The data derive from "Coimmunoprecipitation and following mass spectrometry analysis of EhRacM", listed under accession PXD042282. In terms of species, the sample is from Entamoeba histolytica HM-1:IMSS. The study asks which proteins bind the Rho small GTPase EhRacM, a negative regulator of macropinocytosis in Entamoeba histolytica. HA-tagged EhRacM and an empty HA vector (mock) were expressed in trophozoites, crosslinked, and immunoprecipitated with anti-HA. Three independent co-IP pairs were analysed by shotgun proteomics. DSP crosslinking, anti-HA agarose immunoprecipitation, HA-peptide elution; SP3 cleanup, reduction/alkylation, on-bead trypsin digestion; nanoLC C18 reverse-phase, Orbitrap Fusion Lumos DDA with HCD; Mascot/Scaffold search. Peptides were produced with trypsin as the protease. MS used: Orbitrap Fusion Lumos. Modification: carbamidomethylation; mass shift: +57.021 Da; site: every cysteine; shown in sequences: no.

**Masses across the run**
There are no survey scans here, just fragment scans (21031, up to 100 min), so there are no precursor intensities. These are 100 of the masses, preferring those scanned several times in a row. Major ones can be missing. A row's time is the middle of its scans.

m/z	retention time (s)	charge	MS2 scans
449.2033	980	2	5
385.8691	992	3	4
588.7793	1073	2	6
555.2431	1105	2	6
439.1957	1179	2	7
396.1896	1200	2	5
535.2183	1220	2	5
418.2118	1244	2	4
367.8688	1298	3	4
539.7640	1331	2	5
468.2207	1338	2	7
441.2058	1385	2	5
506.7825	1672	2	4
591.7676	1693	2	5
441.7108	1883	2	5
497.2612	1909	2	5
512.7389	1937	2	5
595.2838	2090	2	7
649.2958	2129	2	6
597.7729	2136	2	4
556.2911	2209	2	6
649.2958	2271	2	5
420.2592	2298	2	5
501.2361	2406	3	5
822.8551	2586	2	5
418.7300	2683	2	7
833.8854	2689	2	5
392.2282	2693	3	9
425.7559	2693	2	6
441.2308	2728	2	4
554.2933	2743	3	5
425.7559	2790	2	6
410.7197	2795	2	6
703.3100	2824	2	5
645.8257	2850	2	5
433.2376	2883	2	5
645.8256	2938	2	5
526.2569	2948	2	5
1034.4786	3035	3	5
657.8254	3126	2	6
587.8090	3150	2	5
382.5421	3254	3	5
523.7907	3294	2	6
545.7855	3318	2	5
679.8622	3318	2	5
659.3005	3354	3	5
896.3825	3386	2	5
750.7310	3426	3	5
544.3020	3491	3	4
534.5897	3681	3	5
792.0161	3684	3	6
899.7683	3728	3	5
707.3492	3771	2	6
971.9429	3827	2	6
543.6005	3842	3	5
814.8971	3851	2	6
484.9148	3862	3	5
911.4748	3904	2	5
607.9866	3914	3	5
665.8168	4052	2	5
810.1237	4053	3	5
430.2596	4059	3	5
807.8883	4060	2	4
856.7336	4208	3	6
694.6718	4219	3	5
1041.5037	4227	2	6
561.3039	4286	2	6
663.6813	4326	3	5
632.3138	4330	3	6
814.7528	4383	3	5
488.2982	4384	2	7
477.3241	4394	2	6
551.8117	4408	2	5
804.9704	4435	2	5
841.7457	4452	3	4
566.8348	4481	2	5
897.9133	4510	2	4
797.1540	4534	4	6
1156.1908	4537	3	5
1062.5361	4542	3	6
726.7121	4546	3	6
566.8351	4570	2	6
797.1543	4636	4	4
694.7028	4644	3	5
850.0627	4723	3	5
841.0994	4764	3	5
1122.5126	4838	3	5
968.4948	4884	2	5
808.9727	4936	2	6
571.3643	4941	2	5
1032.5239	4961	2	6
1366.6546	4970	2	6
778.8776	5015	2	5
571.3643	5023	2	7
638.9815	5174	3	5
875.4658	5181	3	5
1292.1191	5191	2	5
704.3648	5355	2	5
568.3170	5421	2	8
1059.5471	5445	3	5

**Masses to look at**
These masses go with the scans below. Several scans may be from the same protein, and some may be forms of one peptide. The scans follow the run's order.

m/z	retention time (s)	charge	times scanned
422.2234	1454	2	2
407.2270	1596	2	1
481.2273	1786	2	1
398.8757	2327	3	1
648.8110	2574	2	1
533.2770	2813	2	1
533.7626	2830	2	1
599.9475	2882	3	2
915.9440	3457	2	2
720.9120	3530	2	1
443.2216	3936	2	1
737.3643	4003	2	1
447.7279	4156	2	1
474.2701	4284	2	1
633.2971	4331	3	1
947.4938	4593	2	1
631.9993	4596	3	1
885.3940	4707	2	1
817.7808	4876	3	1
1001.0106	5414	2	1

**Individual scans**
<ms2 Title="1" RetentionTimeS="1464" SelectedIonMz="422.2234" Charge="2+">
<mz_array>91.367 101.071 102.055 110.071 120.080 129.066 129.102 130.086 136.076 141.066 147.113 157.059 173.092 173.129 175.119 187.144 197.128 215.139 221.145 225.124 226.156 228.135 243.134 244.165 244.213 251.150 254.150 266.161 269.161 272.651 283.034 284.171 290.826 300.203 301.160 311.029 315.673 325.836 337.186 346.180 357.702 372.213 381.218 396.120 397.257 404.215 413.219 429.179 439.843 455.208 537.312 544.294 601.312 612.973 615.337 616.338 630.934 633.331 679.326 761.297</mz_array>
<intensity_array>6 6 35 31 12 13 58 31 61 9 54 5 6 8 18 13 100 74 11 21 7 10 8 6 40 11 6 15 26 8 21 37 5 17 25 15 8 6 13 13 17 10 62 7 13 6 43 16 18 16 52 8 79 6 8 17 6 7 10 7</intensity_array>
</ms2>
Possible identities:
* ELGM[+15.9949]LHK: very strong
Annotated peaks: 102.055 a1 | 110.071 imm. H | 129.102 y1-18 | 130.086 y1-17 | 147.113 y1 | 215.139 a2 | 225.124 b2-18 | 243.134 b2 | 266.161 y2-18 | 269.161 y5-64^2 | 272.651 y4^2 | 284.171 y2 | 301.160 y5^2 | 357.702 y6^2 | 397.257 y3 | 413.219 precursor-18^2 | 429.179 b4-18 | 455.208 internal GM[+15.9949]LH | 537.312 y5-64 | 544.294 y4 | 601.312 y5 | 633.331 b6-64 | 679.326 b6-18

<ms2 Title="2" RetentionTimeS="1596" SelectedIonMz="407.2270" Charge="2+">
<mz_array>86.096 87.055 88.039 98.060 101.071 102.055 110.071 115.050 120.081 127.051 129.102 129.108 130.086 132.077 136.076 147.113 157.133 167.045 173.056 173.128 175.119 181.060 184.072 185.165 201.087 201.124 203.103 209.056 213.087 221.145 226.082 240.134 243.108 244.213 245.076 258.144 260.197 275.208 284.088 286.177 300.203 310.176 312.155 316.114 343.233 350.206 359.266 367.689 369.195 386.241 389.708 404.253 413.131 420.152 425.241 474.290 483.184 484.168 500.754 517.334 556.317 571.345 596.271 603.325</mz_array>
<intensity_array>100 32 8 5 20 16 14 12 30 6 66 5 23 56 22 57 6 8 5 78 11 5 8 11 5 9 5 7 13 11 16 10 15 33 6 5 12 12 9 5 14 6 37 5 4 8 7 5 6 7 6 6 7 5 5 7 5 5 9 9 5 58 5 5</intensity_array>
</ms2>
Possible identities:
* NQPDVIK: very strong
Annotated peaks: 86.096 imm. L/I | 87.055 a1 | 88.039 imm. D | 101.071 imm. Q | 129.102 y1-18 | 130.086 y1-17 | 147.113 y1 | 226.082 b2-17 | 243.108 b2 | 260.197 y2 | 286.177 y5^2 | 312.155 internal PDV | 350.206 y6^2 | 359.266 y3 | 425.241 internal PDVI | 474.290 y4 | 571.345 y5

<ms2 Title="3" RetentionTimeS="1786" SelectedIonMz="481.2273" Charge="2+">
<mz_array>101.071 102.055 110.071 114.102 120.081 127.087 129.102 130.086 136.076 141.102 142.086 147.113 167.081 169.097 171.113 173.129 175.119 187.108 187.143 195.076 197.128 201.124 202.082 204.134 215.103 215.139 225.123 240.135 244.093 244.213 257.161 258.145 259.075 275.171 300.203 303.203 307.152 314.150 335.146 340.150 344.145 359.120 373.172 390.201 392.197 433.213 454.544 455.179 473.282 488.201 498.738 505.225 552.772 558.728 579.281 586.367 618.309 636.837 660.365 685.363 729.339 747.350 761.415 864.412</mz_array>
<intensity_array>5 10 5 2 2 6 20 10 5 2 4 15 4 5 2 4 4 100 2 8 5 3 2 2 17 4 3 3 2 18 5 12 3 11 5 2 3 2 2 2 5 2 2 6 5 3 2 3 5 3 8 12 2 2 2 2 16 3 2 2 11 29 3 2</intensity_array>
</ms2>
Possible identities:
* DVELDDQK: very strong
Annotated peaks: 101.071 imm. Q | 102.055 imm. E | 129.102 y1-18 | 130.086 y1-17 | 147.113 y1 | 187.108 a2 | 215.103 b2 | 244.093 internal DQ | 257.161 y2-18 | 258.145 y2-17 | 275.171 y2 | 344.145 b3 | 359.120 internal DDQ | 373.172 y3-17 | 390.201 y3 | 488.201 y4-17 | 505.225 y4 | 618.309 y5 | 729.339 y6-18 | 747.350 y6

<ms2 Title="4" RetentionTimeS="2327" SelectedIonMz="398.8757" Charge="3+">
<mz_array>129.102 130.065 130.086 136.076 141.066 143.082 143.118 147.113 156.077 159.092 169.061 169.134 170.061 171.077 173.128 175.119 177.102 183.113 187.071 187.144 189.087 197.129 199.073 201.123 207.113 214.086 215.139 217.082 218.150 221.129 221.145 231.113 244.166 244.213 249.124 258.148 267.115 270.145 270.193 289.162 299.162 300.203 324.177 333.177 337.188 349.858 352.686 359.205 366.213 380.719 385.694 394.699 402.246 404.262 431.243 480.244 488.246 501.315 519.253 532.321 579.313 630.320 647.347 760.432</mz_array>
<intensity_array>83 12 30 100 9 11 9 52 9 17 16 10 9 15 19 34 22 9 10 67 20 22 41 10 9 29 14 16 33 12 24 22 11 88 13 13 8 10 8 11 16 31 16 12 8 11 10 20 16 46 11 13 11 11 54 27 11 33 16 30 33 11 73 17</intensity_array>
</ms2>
Possible identities:
* EGFTLDQTRK: very strong
Annotated peaks: 129.102 y1-18 | 130.086 y1-17 | 147.113 y1 | 169.061 b2-18 | 187.071 b2 | 258.148 y4-17^2 | 324.177 y5^2 | 380.719 y6^2 | 404.262 y3 | 431.243 y7^2 | 532.321 y4 | 630.320 y5-17 | 647.347 y5 | 760.432 y6

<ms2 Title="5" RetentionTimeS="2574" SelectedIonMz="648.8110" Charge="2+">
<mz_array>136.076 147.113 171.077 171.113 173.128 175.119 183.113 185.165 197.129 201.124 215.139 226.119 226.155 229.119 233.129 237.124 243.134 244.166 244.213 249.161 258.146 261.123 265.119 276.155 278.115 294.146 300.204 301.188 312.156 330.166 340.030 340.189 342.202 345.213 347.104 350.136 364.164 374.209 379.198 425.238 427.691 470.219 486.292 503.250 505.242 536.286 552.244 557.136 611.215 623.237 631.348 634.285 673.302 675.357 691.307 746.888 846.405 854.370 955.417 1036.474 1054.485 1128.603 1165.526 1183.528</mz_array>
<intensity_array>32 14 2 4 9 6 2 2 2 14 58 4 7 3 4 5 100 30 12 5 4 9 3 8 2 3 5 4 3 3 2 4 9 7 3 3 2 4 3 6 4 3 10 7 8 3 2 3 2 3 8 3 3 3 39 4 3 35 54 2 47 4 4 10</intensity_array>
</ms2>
Possible identities:
* IEVTYGECTPK: very strong
Annotated peaks: 136.076 imm. Y | 147.113 y1 | 173.128 internal VT-28 | 183.113 internal VT-18 | 201.124 internal VT | 215.139 a2 | 226.155 y2-18 | 229.119 internal EV | 237.124 internal TY-28 | 243.134 b2 | 244.166 y2 | 265.119 internal TY | 312.156 internal EVT-18 | 330.166 internal EVT | 342.202 b3 | 345.213 y3 | 347.104 internal GEC | 350.136 internal YGE | 425.238 b4-18 | 427.691 y7^2 | 505.242 y4 | 634.285 y5 | 673.302 y6-18 | 691.307 y6 | 854.370 y7 | 955.417 y8 | 1036.474 y9-18 | 1054.485 y9 | 1165.526 y10-18 | 1183.528 y10

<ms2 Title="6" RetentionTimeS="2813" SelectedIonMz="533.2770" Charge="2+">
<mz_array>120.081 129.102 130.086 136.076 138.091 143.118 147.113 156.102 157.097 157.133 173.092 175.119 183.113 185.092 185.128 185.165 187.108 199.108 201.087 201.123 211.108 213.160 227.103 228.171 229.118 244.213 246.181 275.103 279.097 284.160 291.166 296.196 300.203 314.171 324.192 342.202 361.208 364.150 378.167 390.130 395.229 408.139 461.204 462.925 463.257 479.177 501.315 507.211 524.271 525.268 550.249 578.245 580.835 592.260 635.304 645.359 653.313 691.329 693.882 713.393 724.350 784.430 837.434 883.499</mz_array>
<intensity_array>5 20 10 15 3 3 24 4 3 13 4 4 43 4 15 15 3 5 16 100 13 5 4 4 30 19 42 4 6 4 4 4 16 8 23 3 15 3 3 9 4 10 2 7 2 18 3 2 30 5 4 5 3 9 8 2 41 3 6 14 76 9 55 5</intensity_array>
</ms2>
Possible identities:
* EVLAEYDVK: very strong
Annotated peaks: 129.102 y1-18 | 130.086 y1-17 | 136.076 imm. Y | 147.113 y1 | 157.133 internal LA-28 | 173.092 internal AE-28 | 185.128 internal LA | 185.165 internal VL-28 | 201.087 internal AE | 201.123 a2 | 211.108 b2-18 | 213.160 internal VL | 228.171 y2-18 | 229.118 b2 | 246.181 y2 | 279.097 internal YD | 314.171 internal LAE | 324.192 b3-18 | 342.202 b3 | 361.208 y3 | 364.150 internal AEY | 378.167 internal YDV | 390.130 internal EYD-18 | 395.229 b4-18 | 408.139 internal EYD | 479.177 internal AEYD | 507.211 internal EYDV | 524.271 y4 | 635.304 y5-18 | 653.313 y5 | 724.350 y6 | 837.434 y7

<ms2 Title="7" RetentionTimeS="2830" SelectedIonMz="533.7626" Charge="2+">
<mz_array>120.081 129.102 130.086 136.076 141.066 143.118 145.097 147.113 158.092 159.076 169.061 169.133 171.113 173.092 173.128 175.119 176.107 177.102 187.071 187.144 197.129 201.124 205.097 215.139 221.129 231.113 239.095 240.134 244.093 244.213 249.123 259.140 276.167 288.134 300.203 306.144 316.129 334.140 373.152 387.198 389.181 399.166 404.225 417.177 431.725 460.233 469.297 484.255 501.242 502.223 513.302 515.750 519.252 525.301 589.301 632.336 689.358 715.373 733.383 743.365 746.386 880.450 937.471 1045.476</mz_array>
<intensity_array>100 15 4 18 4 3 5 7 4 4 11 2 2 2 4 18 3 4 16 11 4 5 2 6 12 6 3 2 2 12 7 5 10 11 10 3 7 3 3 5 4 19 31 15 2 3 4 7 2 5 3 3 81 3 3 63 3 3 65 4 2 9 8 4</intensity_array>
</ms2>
Against scan 4, this peptide measures about 128.09 Da lighter. The peaks in common include scan 4's b2. Moved by the same mass: scan 4's y3 to 276.167 (y2 here), y4 to 404.225 (y3 here), y5 to 519.252 (y4 here), y6 to 632.336 (y5 here).
Possible identities:
* EGFTLDQTR: very strong
Annotated peaks: 120.081 imm. F | 158.092 y1-17 | 159.076 a2 | 169.061 b2-18 | 175.119 y1 | 177.102 internal GF-28 | 187.071 b2 | 187.144 internal TL-28 | 197.129 internal TL-18 | 205.097 internal GF | 215.139 internal TL | 221.129 internal FT-28 | 231.113 internal FT-18 | 244.093 internal DQ | 249.123 internal FT | 259.140 y2-17 | 276.167 y2 | 306.144 a3 | 316.129 b3-18 | 334.140 b3 | 387.198 y3-17 | 404.225 y3 | 417.177 b4-18 | 431.725 y7-18^2 | 460.233 y8-18^2 | 501.242 y4-18 | 502.223 y4-17 | 519.252 y4 | 632.336 y5 | 715.373 y6-18 | 733.383 y6 | 880.450 y7 | 937.471 y8

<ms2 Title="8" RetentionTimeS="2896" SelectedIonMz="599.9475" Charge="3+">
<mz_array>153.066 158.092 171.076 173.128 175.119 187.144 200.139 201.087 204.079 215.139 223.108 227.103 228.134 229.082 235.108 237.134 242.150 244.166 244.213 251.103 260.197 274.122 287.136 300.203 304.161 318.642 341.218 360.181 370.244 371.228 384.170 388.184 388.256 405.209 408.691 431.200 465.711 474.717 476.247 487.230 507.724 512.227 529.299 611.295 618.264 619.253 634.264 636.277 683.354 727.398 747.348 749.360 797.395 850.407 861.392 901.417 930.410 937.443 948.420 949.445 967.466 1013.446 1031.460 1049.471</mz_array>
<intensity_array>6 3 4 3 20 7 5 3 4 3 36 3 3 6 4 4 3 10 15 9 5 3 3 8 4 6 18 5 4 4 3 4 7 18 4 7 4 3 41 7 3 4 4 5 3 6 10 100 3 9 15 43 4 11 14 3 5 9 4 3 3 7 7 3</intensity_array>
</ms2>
Possible identities:
* SYVHM[+15.9949]LNSTLCATER: very strong
Annotated peaks: 158.092 y1-17 | 175.119 y1 | 187.144 internal TL-28 | 200.139 internal LN-28 | 215.139 internal TL | 223.108 a2 | 228.134 internal LN | 237.134 internal VH | 251.103 b2 | 274.122 internal LC | 287.136 y2-17 | 304.161 y2 | 318.642 y5^2 | 384.170 internal VHM[+15.9949] | 388.184 y3-17 | 405.209 y3 | 431.200 b7^2 | 465.711 b8-18^2 | 474.717 b8^2 | 476.247 y4 | 487.230 b4 | 512.227 internal HM[+15.9949]LN | 618.264 y5-18 | 619.253 y5-17 | 634.264 b5 | 636.277 y5 | 683.354 b6-64 | 747.348 b6 | 749.360 y6 | 797.395 b7-64 | 850.407 y7 | 861.392 b7 | 930.410 b8-18 | 937.443 y8 | 948.420 b8 | 1031.460 b9-18 | 1049.471 b9

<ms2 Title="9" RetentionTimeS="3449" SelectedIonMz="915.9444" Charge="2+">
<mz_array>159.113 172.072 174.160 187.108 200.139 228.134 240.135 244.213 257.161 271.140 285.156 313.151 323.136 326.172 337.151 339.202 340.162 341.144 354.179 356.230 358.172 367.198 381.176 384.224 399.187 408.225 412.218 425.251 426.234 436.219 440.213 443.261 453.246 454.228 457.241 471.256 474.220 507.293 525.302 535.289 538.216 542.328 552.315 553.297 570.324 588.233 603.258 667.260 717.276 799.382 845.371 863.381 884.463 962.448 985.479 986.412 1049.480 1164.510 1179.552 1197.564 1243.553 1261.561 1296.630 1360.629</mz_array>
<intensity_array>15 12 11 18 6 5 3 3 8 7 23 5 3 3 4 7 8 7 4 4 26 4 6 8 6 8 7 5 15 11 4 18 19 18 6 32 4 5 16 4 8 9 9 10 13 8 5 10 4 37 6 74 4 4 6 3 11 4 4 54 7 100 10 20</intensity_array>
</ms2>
Possible identities:
* SVGNIVPDSVPVEM[+15.9949]DEK: very strong
Annotated peaks: 159.113 a2 | 172.072 internal GN | 187.108 b2 | 200.139 internal NI-28 | 228.134 internal NI | 271.140 internal VGN | 285.156 internal GNI | 326.172 internal PVE | 340.162 b4-18 | 341.144 b4-17 | 358.172 b4 | 384.224 internal VGNI | 399.187 internal VPDS | 443.261 a5 | 453.246 b5-18 | 454.228 b5-17 | 471.256 b5 | 474.220 y4-64 | 538.216 y4 | 542.328 a6 | 552.315 b6-18 | 553.297 b6-17 | 570.324 b6 | 588.233 internal PVEM[+15.9949]D | 603.258 y5-64 | 667.260 y5 | 717.276 internal PVEM[+15.9949]DE | 799.382 y7-64 | 845.371 y7-18 | 863.381 y7 | 962.448 y8 | 985.479 y9-64 | 1049.480 y9 | 1164.510 y10 | 1197.564 y11-64 | 1243.553 y11-18 | 1261.561 y11 | 1296.630 y12-64 | 1360.629 y12

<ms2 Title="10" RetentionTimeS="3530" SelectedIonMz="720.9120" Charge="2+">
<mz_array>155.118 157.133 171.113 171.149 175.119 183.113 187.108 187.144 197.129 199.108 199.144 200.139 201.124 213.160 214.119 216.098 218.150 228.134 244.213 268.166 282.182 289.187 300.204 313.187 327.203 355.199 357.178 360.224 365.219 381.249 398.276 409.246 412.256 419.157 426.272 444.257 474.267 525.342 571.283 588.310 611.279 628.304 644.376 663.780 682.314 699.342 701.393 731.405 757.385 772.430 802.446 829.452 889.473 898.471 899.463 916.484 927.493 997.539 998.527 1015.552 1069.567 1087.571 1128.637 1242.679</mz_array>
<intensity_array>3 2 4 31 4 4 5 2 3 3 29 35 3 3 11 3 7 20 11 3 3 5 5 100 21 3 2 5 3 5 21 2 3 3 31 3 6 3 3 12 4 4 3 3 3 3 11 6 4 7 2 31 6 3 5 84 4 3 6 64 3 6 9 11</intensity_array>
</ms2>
Possible identities:
* VVNIVSGALNNAAAK: very strong
Annotated peaks: 171.149 a2 | 187.108 internal VS | 199.144 b2 | 200.139 y2-18 | 201.124 y2-17 | 213.160 internal IV | 214.119 internal VN | 216.098 internal SGA | 218.150 y2 | 228.134 internal NI | 289.187 y3 | 313.187 b3 | 327.203 internal VNI | 360.224 y4 | 398.276 a4 | 409.246 b4-17 | 426.272 b4 | 474.267 y5 | 525.342 b5 | 571.283 y6-17 | 588.310 y6 | 701.393 y7 | 772.430 y8 | 829.452 y9 | 898.471 y10-18 | 899.463 y10-17 | 916.484 y10 | 997.539 y11-18 | 998.527 y11-17 | 1015.552 y11 | 1128.637 y12 | 1242.679 y13

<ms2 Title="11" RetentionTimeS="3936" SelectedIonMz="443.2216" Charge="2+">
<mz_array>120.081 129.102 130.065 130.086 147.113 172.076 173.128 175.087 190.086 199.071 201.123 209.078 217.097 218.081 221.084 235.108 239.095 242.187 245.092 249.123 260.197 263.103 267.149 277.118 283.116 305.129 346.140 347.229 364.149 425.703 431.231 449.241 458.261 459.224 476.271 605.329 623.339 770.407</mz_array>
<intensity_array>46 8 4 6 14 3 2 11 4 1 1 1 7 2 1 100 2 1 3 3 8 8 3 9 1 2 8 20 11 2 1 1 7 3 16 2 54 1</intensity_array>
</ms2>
Possible identities:
* DFFESLK: very strong
Annotated peaks: 120.081 imm. F | 129.102 y1-18 | 130.086 y1-17 | 147.113 y1 | 173.128 internal SL-28 | 201.123 internal SL | 235.108 a2 | 242.187 y2-18 | 245.092 b2-18 | 249.123 internal FE-28 | 260.197 y2 | 263.103 b2 | 277.118 internal FE | 346.140 internal FES-18 | 347.229 y3 | 364.149 internal FES | 458.261 y4-18 | 476.271 y4 | 605.329 y5-18 | 623.339 y5 | 770.407 y6

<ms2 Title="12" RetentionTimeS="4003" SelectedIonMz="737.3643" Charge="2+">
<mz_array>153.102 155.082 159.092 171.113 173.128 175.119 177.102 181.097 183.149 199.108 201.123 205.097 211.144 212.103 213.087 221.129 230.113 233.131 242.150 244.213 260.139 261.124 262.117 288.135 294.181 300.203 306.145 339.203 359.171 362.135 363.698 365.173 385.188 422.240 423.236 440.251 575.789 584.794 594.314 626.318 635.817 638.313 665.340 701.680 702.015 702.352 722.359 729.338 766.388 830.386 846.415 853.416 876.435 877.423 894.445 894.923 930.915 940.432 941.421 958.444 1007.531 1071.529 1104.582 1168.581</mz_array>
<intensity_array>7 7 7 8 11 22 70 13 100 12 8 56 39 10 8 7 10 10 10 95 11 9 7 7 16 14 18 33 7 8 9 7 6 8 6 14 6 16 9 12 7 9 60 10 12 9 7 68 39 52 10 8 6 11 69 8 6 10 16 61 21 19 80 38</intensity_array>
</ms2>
Possible identities:
* GFTPIQTPYFM[+15.9949]R: very strong
Annotated peaks: 175.119 y1 | 177.102 a2 | 205.097 b2 | 288.135 b3-18 | 306.145 b3 | 339.203 internal PIQ | 385.188 b4-18 | 440.251 internal TPIQ | 575.789 y9-18^2 | 584.794 y9^2 | 665.340 y5-64 | 729.338 y5 | 766.388 y6-64 | 830.386 y6 | 894.445 y7-64 | 940.432 y7-18 | 941.421 y7-17 | 958.444 y7 | 1007.531 y8-64 | 1071.529 y8 | 1104.582 y9-64 | 1168.581 y9

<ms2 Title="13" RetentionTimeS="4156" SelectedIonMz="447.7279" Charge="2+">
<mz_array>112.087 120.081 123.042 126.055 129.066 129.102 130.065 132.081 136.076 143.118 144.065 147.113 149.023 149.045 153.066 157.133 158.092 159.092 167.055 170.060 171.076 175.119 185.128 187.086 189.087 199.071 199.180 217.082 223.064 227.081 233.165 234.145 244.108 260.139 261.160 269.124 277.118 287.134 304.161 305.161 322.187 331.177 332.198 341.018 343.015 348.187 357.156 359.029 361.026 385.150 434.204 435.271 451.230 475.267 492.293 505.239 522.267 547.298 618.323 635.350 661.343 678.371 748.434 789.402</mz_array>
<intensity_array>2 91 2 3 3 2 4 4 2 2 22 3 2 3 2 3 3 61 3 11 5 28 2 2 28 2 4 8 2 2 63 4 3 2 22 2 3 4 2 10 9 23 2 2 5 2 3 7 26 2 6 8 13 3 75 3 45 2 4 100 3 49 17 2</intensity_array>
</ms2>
Possible identities:
* DTWGIFR: very strong
Annotated peaks: 112.087 imm. R-17 | 120.081 imm. F | 158.092 y1-17 | 159.092 imm. W | 175.119 y1 | 189.087 a2 | 199.071 b2-18 | 217.082 b2 | 233.165 internal IF-28 | 244.108 internal WG | 261.160 internal IF | 305.161 y2-17 | 322.187 y2 | 331.177 y5-17^2 | 385.150 b3-18 | 435.271 y3 | 475.267 y4-17 | 492.293 y4 | 661.343 y5-17 | 678.371 y5

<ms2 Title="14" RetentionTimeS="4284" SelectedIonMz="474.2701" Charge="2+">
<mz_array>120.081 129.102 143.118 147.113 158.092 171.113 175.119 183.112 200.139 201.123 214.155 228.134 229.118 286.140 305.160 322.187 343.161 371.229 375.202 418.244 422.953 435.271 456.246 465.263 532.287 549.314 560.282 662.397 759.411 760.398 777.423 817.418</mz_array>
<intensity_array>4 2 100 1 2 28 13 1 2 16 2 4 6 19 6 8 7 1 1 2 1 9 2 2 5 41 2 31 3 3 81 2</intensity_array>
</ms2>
Possible identities:
* GLDINLFR: very strong
Annotated peaks: 120.081 imm. F | 143.118 a2 | 158.092 y1-17 | 171.113 b2 | 175.119 y1 | 200.139 internal IN-28 | 201.123 internal LD-28 | 228.134 internal IN | 229.118 internal LD | 286.140 b3 | 305.160 y2-17 | 322.187 y2 | 343.161 internal DIN | 375.202 internal NLF | 418.244 y3-17 | 435.271 y3 | 456.246 internal LDIN | 465.263 precursor-18^2 | 532.287 y4-17 | 549.314 y4 | 662.397 y5 | 759.411 y6-18 | 760.398 y6-17 | 777.423 y6

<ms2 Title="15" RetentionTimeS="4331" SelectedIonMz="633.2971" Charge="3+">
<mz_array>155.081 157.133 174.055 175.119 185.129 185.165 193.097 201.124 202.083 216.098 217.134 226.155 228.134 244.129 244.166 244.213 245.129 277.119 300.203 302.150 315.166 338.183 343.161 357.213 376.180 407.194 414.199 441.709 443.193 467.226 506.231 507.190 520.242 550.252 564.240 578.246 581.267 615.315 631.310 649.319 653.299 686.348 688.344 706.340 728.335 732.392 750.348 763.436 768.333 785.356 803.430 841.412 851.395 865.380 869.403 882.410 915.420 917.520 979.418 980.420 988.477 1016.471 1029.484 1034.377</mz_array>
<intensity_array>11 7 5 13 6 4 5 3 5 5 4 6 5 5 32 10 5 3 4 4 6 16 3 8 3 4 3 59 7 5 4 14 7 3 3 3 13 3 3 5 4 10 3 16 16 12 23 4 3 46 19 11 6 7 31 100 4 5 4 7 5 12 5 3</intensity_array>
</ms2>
Possible identities:
* KYDLEGYFPGFNEYR: very strong
Annotated peaks: 155.081 internal PG | 175.119 y1 | 217.134 internal FP-28 | 245.129 internal FP | 302.150 internal FPG | 338.183 y2 | 407.194 b3 | 441.709 y7^2 | 467.226 y3 | 564.240 y4-17 | 581.267 y4 | 631.310 b5-18 | 649.319 b5 | 706.340 b6 | 728.335 y5 | 768.333 y6-17 | 785.356 y6 | 841.412 a7 | 851.395 b7-18 | 865.380 y7-17 | 869.403 b7 | 882.410 y7 | 988.477 a8 | 1016.471 b8 | 1029.484 y8
Further peaks fit a co-eluting peptide: KDFELVAINDPFM[+15.9949]DPK/3 at m/z 632.31, with 244.129 b2 | 244.166 y2 | 506.231 y4 | 520.242 b4 | 653.299 y5 | 732.392 b6 | 750.348 y6 | 803.430 b7 | 979.418 y8

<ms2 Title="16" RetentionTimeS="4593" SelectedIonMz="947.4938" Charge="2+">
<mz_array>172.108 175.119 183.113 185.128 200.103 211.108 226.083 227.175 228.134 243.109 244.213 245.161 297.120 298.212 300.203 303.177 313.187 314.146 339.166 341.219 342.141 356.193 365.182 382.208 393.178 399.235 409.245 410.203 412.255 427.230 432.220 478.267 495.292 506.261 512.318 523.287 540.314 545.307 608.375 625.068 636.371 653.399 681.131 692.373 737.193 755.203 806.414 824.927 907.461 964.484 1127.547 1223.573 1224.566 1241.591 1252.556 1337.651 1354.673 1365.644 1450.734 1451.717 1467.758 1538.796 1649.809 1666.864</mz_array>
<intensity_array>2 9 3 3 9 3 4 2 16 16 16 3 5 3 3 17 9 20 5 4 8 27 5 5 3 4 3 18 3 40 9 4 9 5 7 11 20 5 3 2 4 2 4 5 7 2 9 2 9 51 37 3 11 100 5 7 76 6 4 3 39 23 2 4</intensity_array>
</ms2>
Possible identities:
* LNQALINYGTNFLEQR: very strong
Annotated peaks: 172.108 internal QA-28 | 175.119 y1 | 185.128 internal AL | 200.103 internal QA | 211.108 b2-17 | 227.175 internal LI | 228.134 b2 | 243.109 internal NQ | 298.212 internal ALI | 303.177 y2 | 313.187 internal QAL | 314.146 internal NQA | 339.166 b3-17 | 341.219 internal LIN | 356.193 b3 | 399.235 a4 | 410.203 b4-17 | 412.255 internal ALIN | 427.230 b4 | 432.220 y3 | 512.318 a5 | 523.287 b5-17 | 540.314 b5 | 545.307 y4 | 636.371 b6-17 | 653.399 b6 | 692.373 y5 | 806.414 y6 | 824.927 y14-18^2 | 907.461 y7 | 964.484 y8 | 1127.547 y9 | 1223.573 y10-18 | 1224.566 y10-17 | 1241.591 y10 | 1337.651 y11-17 | 1354.673 y11 | 1450.734 y12-17 | 1467.758 y12 | 1538.796 y13 | 1666.864 y14

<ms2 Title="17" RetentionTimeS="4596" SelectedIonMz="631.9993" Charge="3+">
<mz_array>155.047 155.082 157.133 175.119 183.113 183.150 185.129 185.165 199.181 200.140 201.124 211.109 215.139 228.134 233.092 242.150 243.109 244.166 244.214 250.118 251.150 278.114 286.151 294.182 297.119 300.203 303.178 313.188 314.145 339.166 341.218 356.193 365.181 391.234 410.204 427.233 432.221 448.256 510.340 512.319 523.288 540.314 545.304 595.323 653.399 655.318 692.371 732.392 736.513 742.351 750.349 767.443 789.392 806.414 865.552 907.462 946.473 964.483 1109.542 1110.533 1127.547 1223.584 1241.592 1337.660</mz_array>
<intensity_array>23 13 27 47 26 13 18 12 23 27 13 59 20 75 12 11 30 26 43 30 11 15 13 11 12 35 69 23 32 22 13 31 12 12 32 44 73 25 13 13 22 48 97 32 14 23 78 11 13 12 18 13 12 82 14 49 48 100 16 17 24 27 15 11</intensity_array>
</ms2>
Same neutral mass as scan 16, at another charge and at about the same time. Recurring here: that scan's y3, y4, y5, y6, y7, y8, y9 and y10.
Possible identities:
* LNQALINYGTNFLEQR: very strong
Annotated peaks: 157.133 internal AL-28 | 175.119 y1 | 185.129 internal AL | 200.140 a2 | 211.109 b2-17 | 228.134 b2 | 243.109 internal NQ | 250.118 internal NY-28 | 278.114 internal NY | 286.151 y2-17 | 303.178 y2 | 313.188 internal QAL | 314.145 internal NQA | 339.166 b3-17 | 341.218 internal LIN | 356.193 b3 | 410.204 b4-17 | 427.233 b4 | 432.221 y3 | 512.319 a5 | 523.288 b5-17 | 540.314 b5 | 545.304 y4 | 653.399 b6 | 692.371 y5 | 767.443 b7 | 789.392 y6-17 | 806.414 y6 | 907.462 y7 | 946.473 y8-18 | 964.483 y8 | 1109.542 y9-18 | 1127.547 y9 | 1223.584 y10-18 | 1241.592 y10 | 1337.660 y11-17

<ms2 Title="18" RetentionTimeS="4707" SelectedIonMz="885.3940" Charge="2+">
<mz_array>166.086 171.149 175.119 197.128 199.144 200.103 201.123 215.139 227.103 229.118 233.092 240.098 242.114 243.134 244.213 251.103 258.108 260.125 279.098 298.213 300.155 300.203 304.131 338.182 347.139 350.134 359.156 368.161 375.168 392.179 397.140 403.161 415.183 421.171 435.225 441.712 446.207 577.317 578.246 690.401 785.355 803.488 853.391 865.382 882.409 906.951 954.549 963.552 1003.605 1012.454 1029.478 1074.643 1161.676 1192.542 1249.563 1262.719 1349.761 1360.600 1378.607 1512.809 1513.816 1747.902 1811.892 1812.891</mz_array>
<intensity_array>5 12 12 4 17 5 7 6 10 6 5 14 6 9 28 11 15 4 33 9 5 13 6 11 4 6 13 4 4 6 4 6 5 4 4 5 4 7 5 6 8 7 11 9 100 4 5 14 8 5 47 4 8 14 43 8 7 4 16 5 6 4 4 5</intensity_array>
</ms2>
Against scan 15, this peptide measures about 128.10 Da lighter. Shared peaks include scan 15's y1, y2, y6, y7, y7^2 and y8. Shifted by that mass: that scan's b3 to 279.098 (b2 here), b6 to 578.246 (b5 here).
Possible identities:
* YDLEGYFPGFNEYR: very strong
Annotated peaks: 175.119 y1 | 201.123 internal DL-28 | 215.139 internal LE-28 | 229.118 internal DL | 243.134 internal LE | 251.103 a2 | 279.098 b2 | 300.155 internal LEG | 338.182 y2 | 350.134 internal EGY | 368.161 internal GYF | 392.179 b3 | 415.183 internal DLEG | 441.712 y7^2 | 578.246 b5 | 785.355 y6 | 865.382 y7-17 | 882.409 y7 | 1012.454 y8-17 | 1029.478 y8 | 1192.542 y9 | 1249.563 y10 | 1360.600 y11-18 | 1378.607 y11
Further peaks fit a co-eluting peptide: EQYSTSASILLSEITK/2 at m/z 885.46, with 258.108 b2 | 421.171 b3 | 577.317 y5 | 690.401 y6 | 803.488 y7 | 1003.605 y9 | 1074.643 y10 | 1161.676 y11 | 1262.719 y12 | 1349.761 y13 | 1512.809 y14

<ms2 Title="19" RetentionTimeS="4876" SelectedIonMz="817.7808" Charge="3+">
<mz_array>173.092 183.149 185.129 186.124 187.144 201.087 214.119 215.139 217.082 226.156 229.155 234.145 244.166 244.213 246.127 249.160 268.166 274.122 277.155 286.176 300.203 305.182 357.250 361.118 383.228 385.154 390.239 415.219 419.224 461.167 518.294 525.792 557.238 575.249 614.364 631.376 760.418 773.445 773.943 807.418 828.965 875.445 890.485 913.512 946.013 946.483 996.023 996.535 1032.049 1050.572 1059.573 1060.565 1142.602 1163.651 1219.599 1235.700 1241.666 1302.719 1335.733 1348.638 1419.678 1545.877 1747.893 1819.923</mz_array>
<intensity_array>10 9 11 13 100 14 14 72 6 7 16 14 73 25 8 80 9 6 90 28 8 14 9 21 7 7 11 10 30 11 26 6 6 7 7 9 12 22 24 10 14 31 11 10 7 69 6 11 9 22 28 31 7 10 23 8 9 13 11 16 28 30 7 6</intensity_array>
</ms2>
Possible identities:
* YLIATSEQPLTALHAGEWILPK: strong
Annotated peaks: 226.156 y2-18 | 244.166 y2 | 249.160 a2 | 277.155 b2 | 357.250 y3 | 383.228 internal PLTA | 390.239 b3 | 525.792 y9^2 | 773.445 y14^2 | 773.943 y14^2 13C | 828.965 y15-17^2 | 913.512 y8 | 996.023 y18^2 | 1050.572 y9 | 1163.651 y10 | 1335.733 y12 | 1545.877 y14
Further peaks fit a co-eluting peptide: TLAECLADEIVNASK/2 at m/z 817.41, with 215.139 b2 | 234.145 y2 | 286.176 b3 | 305.182 y3 | 415.219 b4 | 419.224 y4 | 518.294 y5 | 575.249 b5 | 631.376 y6 | 760.418 y7 | 875.445 y8 | 946.483 y9 | 1059.573 y10 | 1219.599 y11 | 1348.638 y12 | 1419.678 y13

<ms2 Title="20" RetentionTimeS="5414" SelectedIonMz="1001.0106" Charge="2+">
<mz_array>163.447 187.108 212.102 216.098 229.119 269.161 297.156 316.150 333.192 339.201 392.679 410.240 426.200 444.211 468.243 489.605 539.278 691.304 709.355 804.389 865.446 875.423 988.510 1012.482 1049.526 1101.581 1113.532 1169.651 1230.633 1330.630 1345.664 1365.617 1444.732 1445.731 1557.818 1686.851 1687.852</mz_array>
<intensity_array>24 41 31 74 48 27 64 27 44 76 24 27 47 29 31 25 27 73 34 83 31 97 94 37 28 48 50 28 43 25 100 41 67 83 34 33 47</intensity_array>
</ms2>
Possible identities:
* GASVEIVDEILALDNEWK: very strong
Annotated peaks: 187.108 internal SV | 216.098 b3 | 297.156 b4-18 | 316.150 internal SVE | 333.192 y2 | 426.200 b5-18 | 444.211 b5 | 539.278 b6-18 | 691.304 y5 | 804.389 y6 | 875.423 y7 | 988.510 y8 | 1230.633 y10 | 1345.664 y11 | 1444.732 y12 | 1445.731 y12 13C | 1557.818 y13 | 1686.851 y14 | 1687.852 y14 13C
Further peaks fit a co-eluting peptide: LDASGDFFGLENVPLQAITM[+15.9949]GVGSIM[+15.9949]SAK/3 at m/z 1000.83, with 229.119 b2 | 709.355 y7 | 865.446 y9 | 1012.482 y10 | 1113.532 y11

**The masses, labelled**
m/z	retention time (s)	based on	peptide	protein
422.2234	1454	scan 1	ELGM[+15.9949]LHK	serine--tRNA ligase (C4LV24)
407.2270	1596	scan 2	NQPDVIK	serine--tRNA ligase (C4LV24)
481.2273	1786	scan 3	DVELDDQK	serine--tRNA ligase (C4LV24)
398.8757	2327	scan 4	EGFTLDQTRK	serine--tRNA ligase (C4LV24)
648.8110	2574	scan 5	IEVTYGECTPK	serine--tRNA ligase (C4LV24)
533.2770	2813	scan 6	EVLAEYDVK	serine--tRNA ligase (C4LV24)
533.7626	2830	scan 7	EGFTLDQTR	serine--tRNA ligase (C4LV24)
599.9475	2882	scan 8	SYVHM[+15.9949]LNSTLCATER	serine--tRNA ligase (C4LV24)
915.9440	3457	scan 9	SVGNIVPDSVPVEM[+15.9949]DEK	serine--tRNA ligase (C4LV24)
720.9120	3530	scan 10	VVNIVSGALNNAAAK	serine--tRNA ligase (C4LV24)
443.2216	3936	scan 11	DFFESLK	serine--tRNA ligase (C4LV24)
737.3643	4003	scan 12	GFTPIQTPYFM[+15.9949]R	serine--tRNA ligase (C4LV24)
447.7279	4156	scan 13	DTWGIFR	serine--tRNA ligase (C4LV24)
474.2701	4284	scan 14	GLDINLFR	serine--tRNA ligase (C4LV24)
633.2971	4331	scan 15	KYDLEGYFPGFNEYR	serine--tRNA ligase (C4LV24)
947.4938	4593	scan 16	LNQALINYGTNFLEQR	serine--tRNA ligase (C4LV24)
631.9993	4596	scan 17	LNQALINYGTNFLEQR	serine--tRNA ligase (C4LV24)
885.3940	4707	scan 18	YDLEGYFPGFNEYR	serine--tRNA ligase (C4LV24)
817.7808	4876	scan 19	YLIATSEQPLTALHAGEWILPK	serine--tRNA ligase (C4LV24)
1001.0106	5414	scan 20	GASVEIVDEILALDNEWK	serine--tRNA ligase (C4LV24)

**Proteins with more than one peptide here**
- Scans 1, 2, 3, 4, 5, 6, 7, 8, 9, 10, 11, 12, 13, 14, 15, 16, 17, 18, 19 and 20: 19 peptides of serine--tRNA ligase (EHI_092640, C4LV24). These scans cover residues 2-16, 23-40, 42-51, 59-65, 74-82, 110-126, 130-140, 177-204, 229-258, 281-287, 318-324, 329-358 and 388-402 of its 453 residues.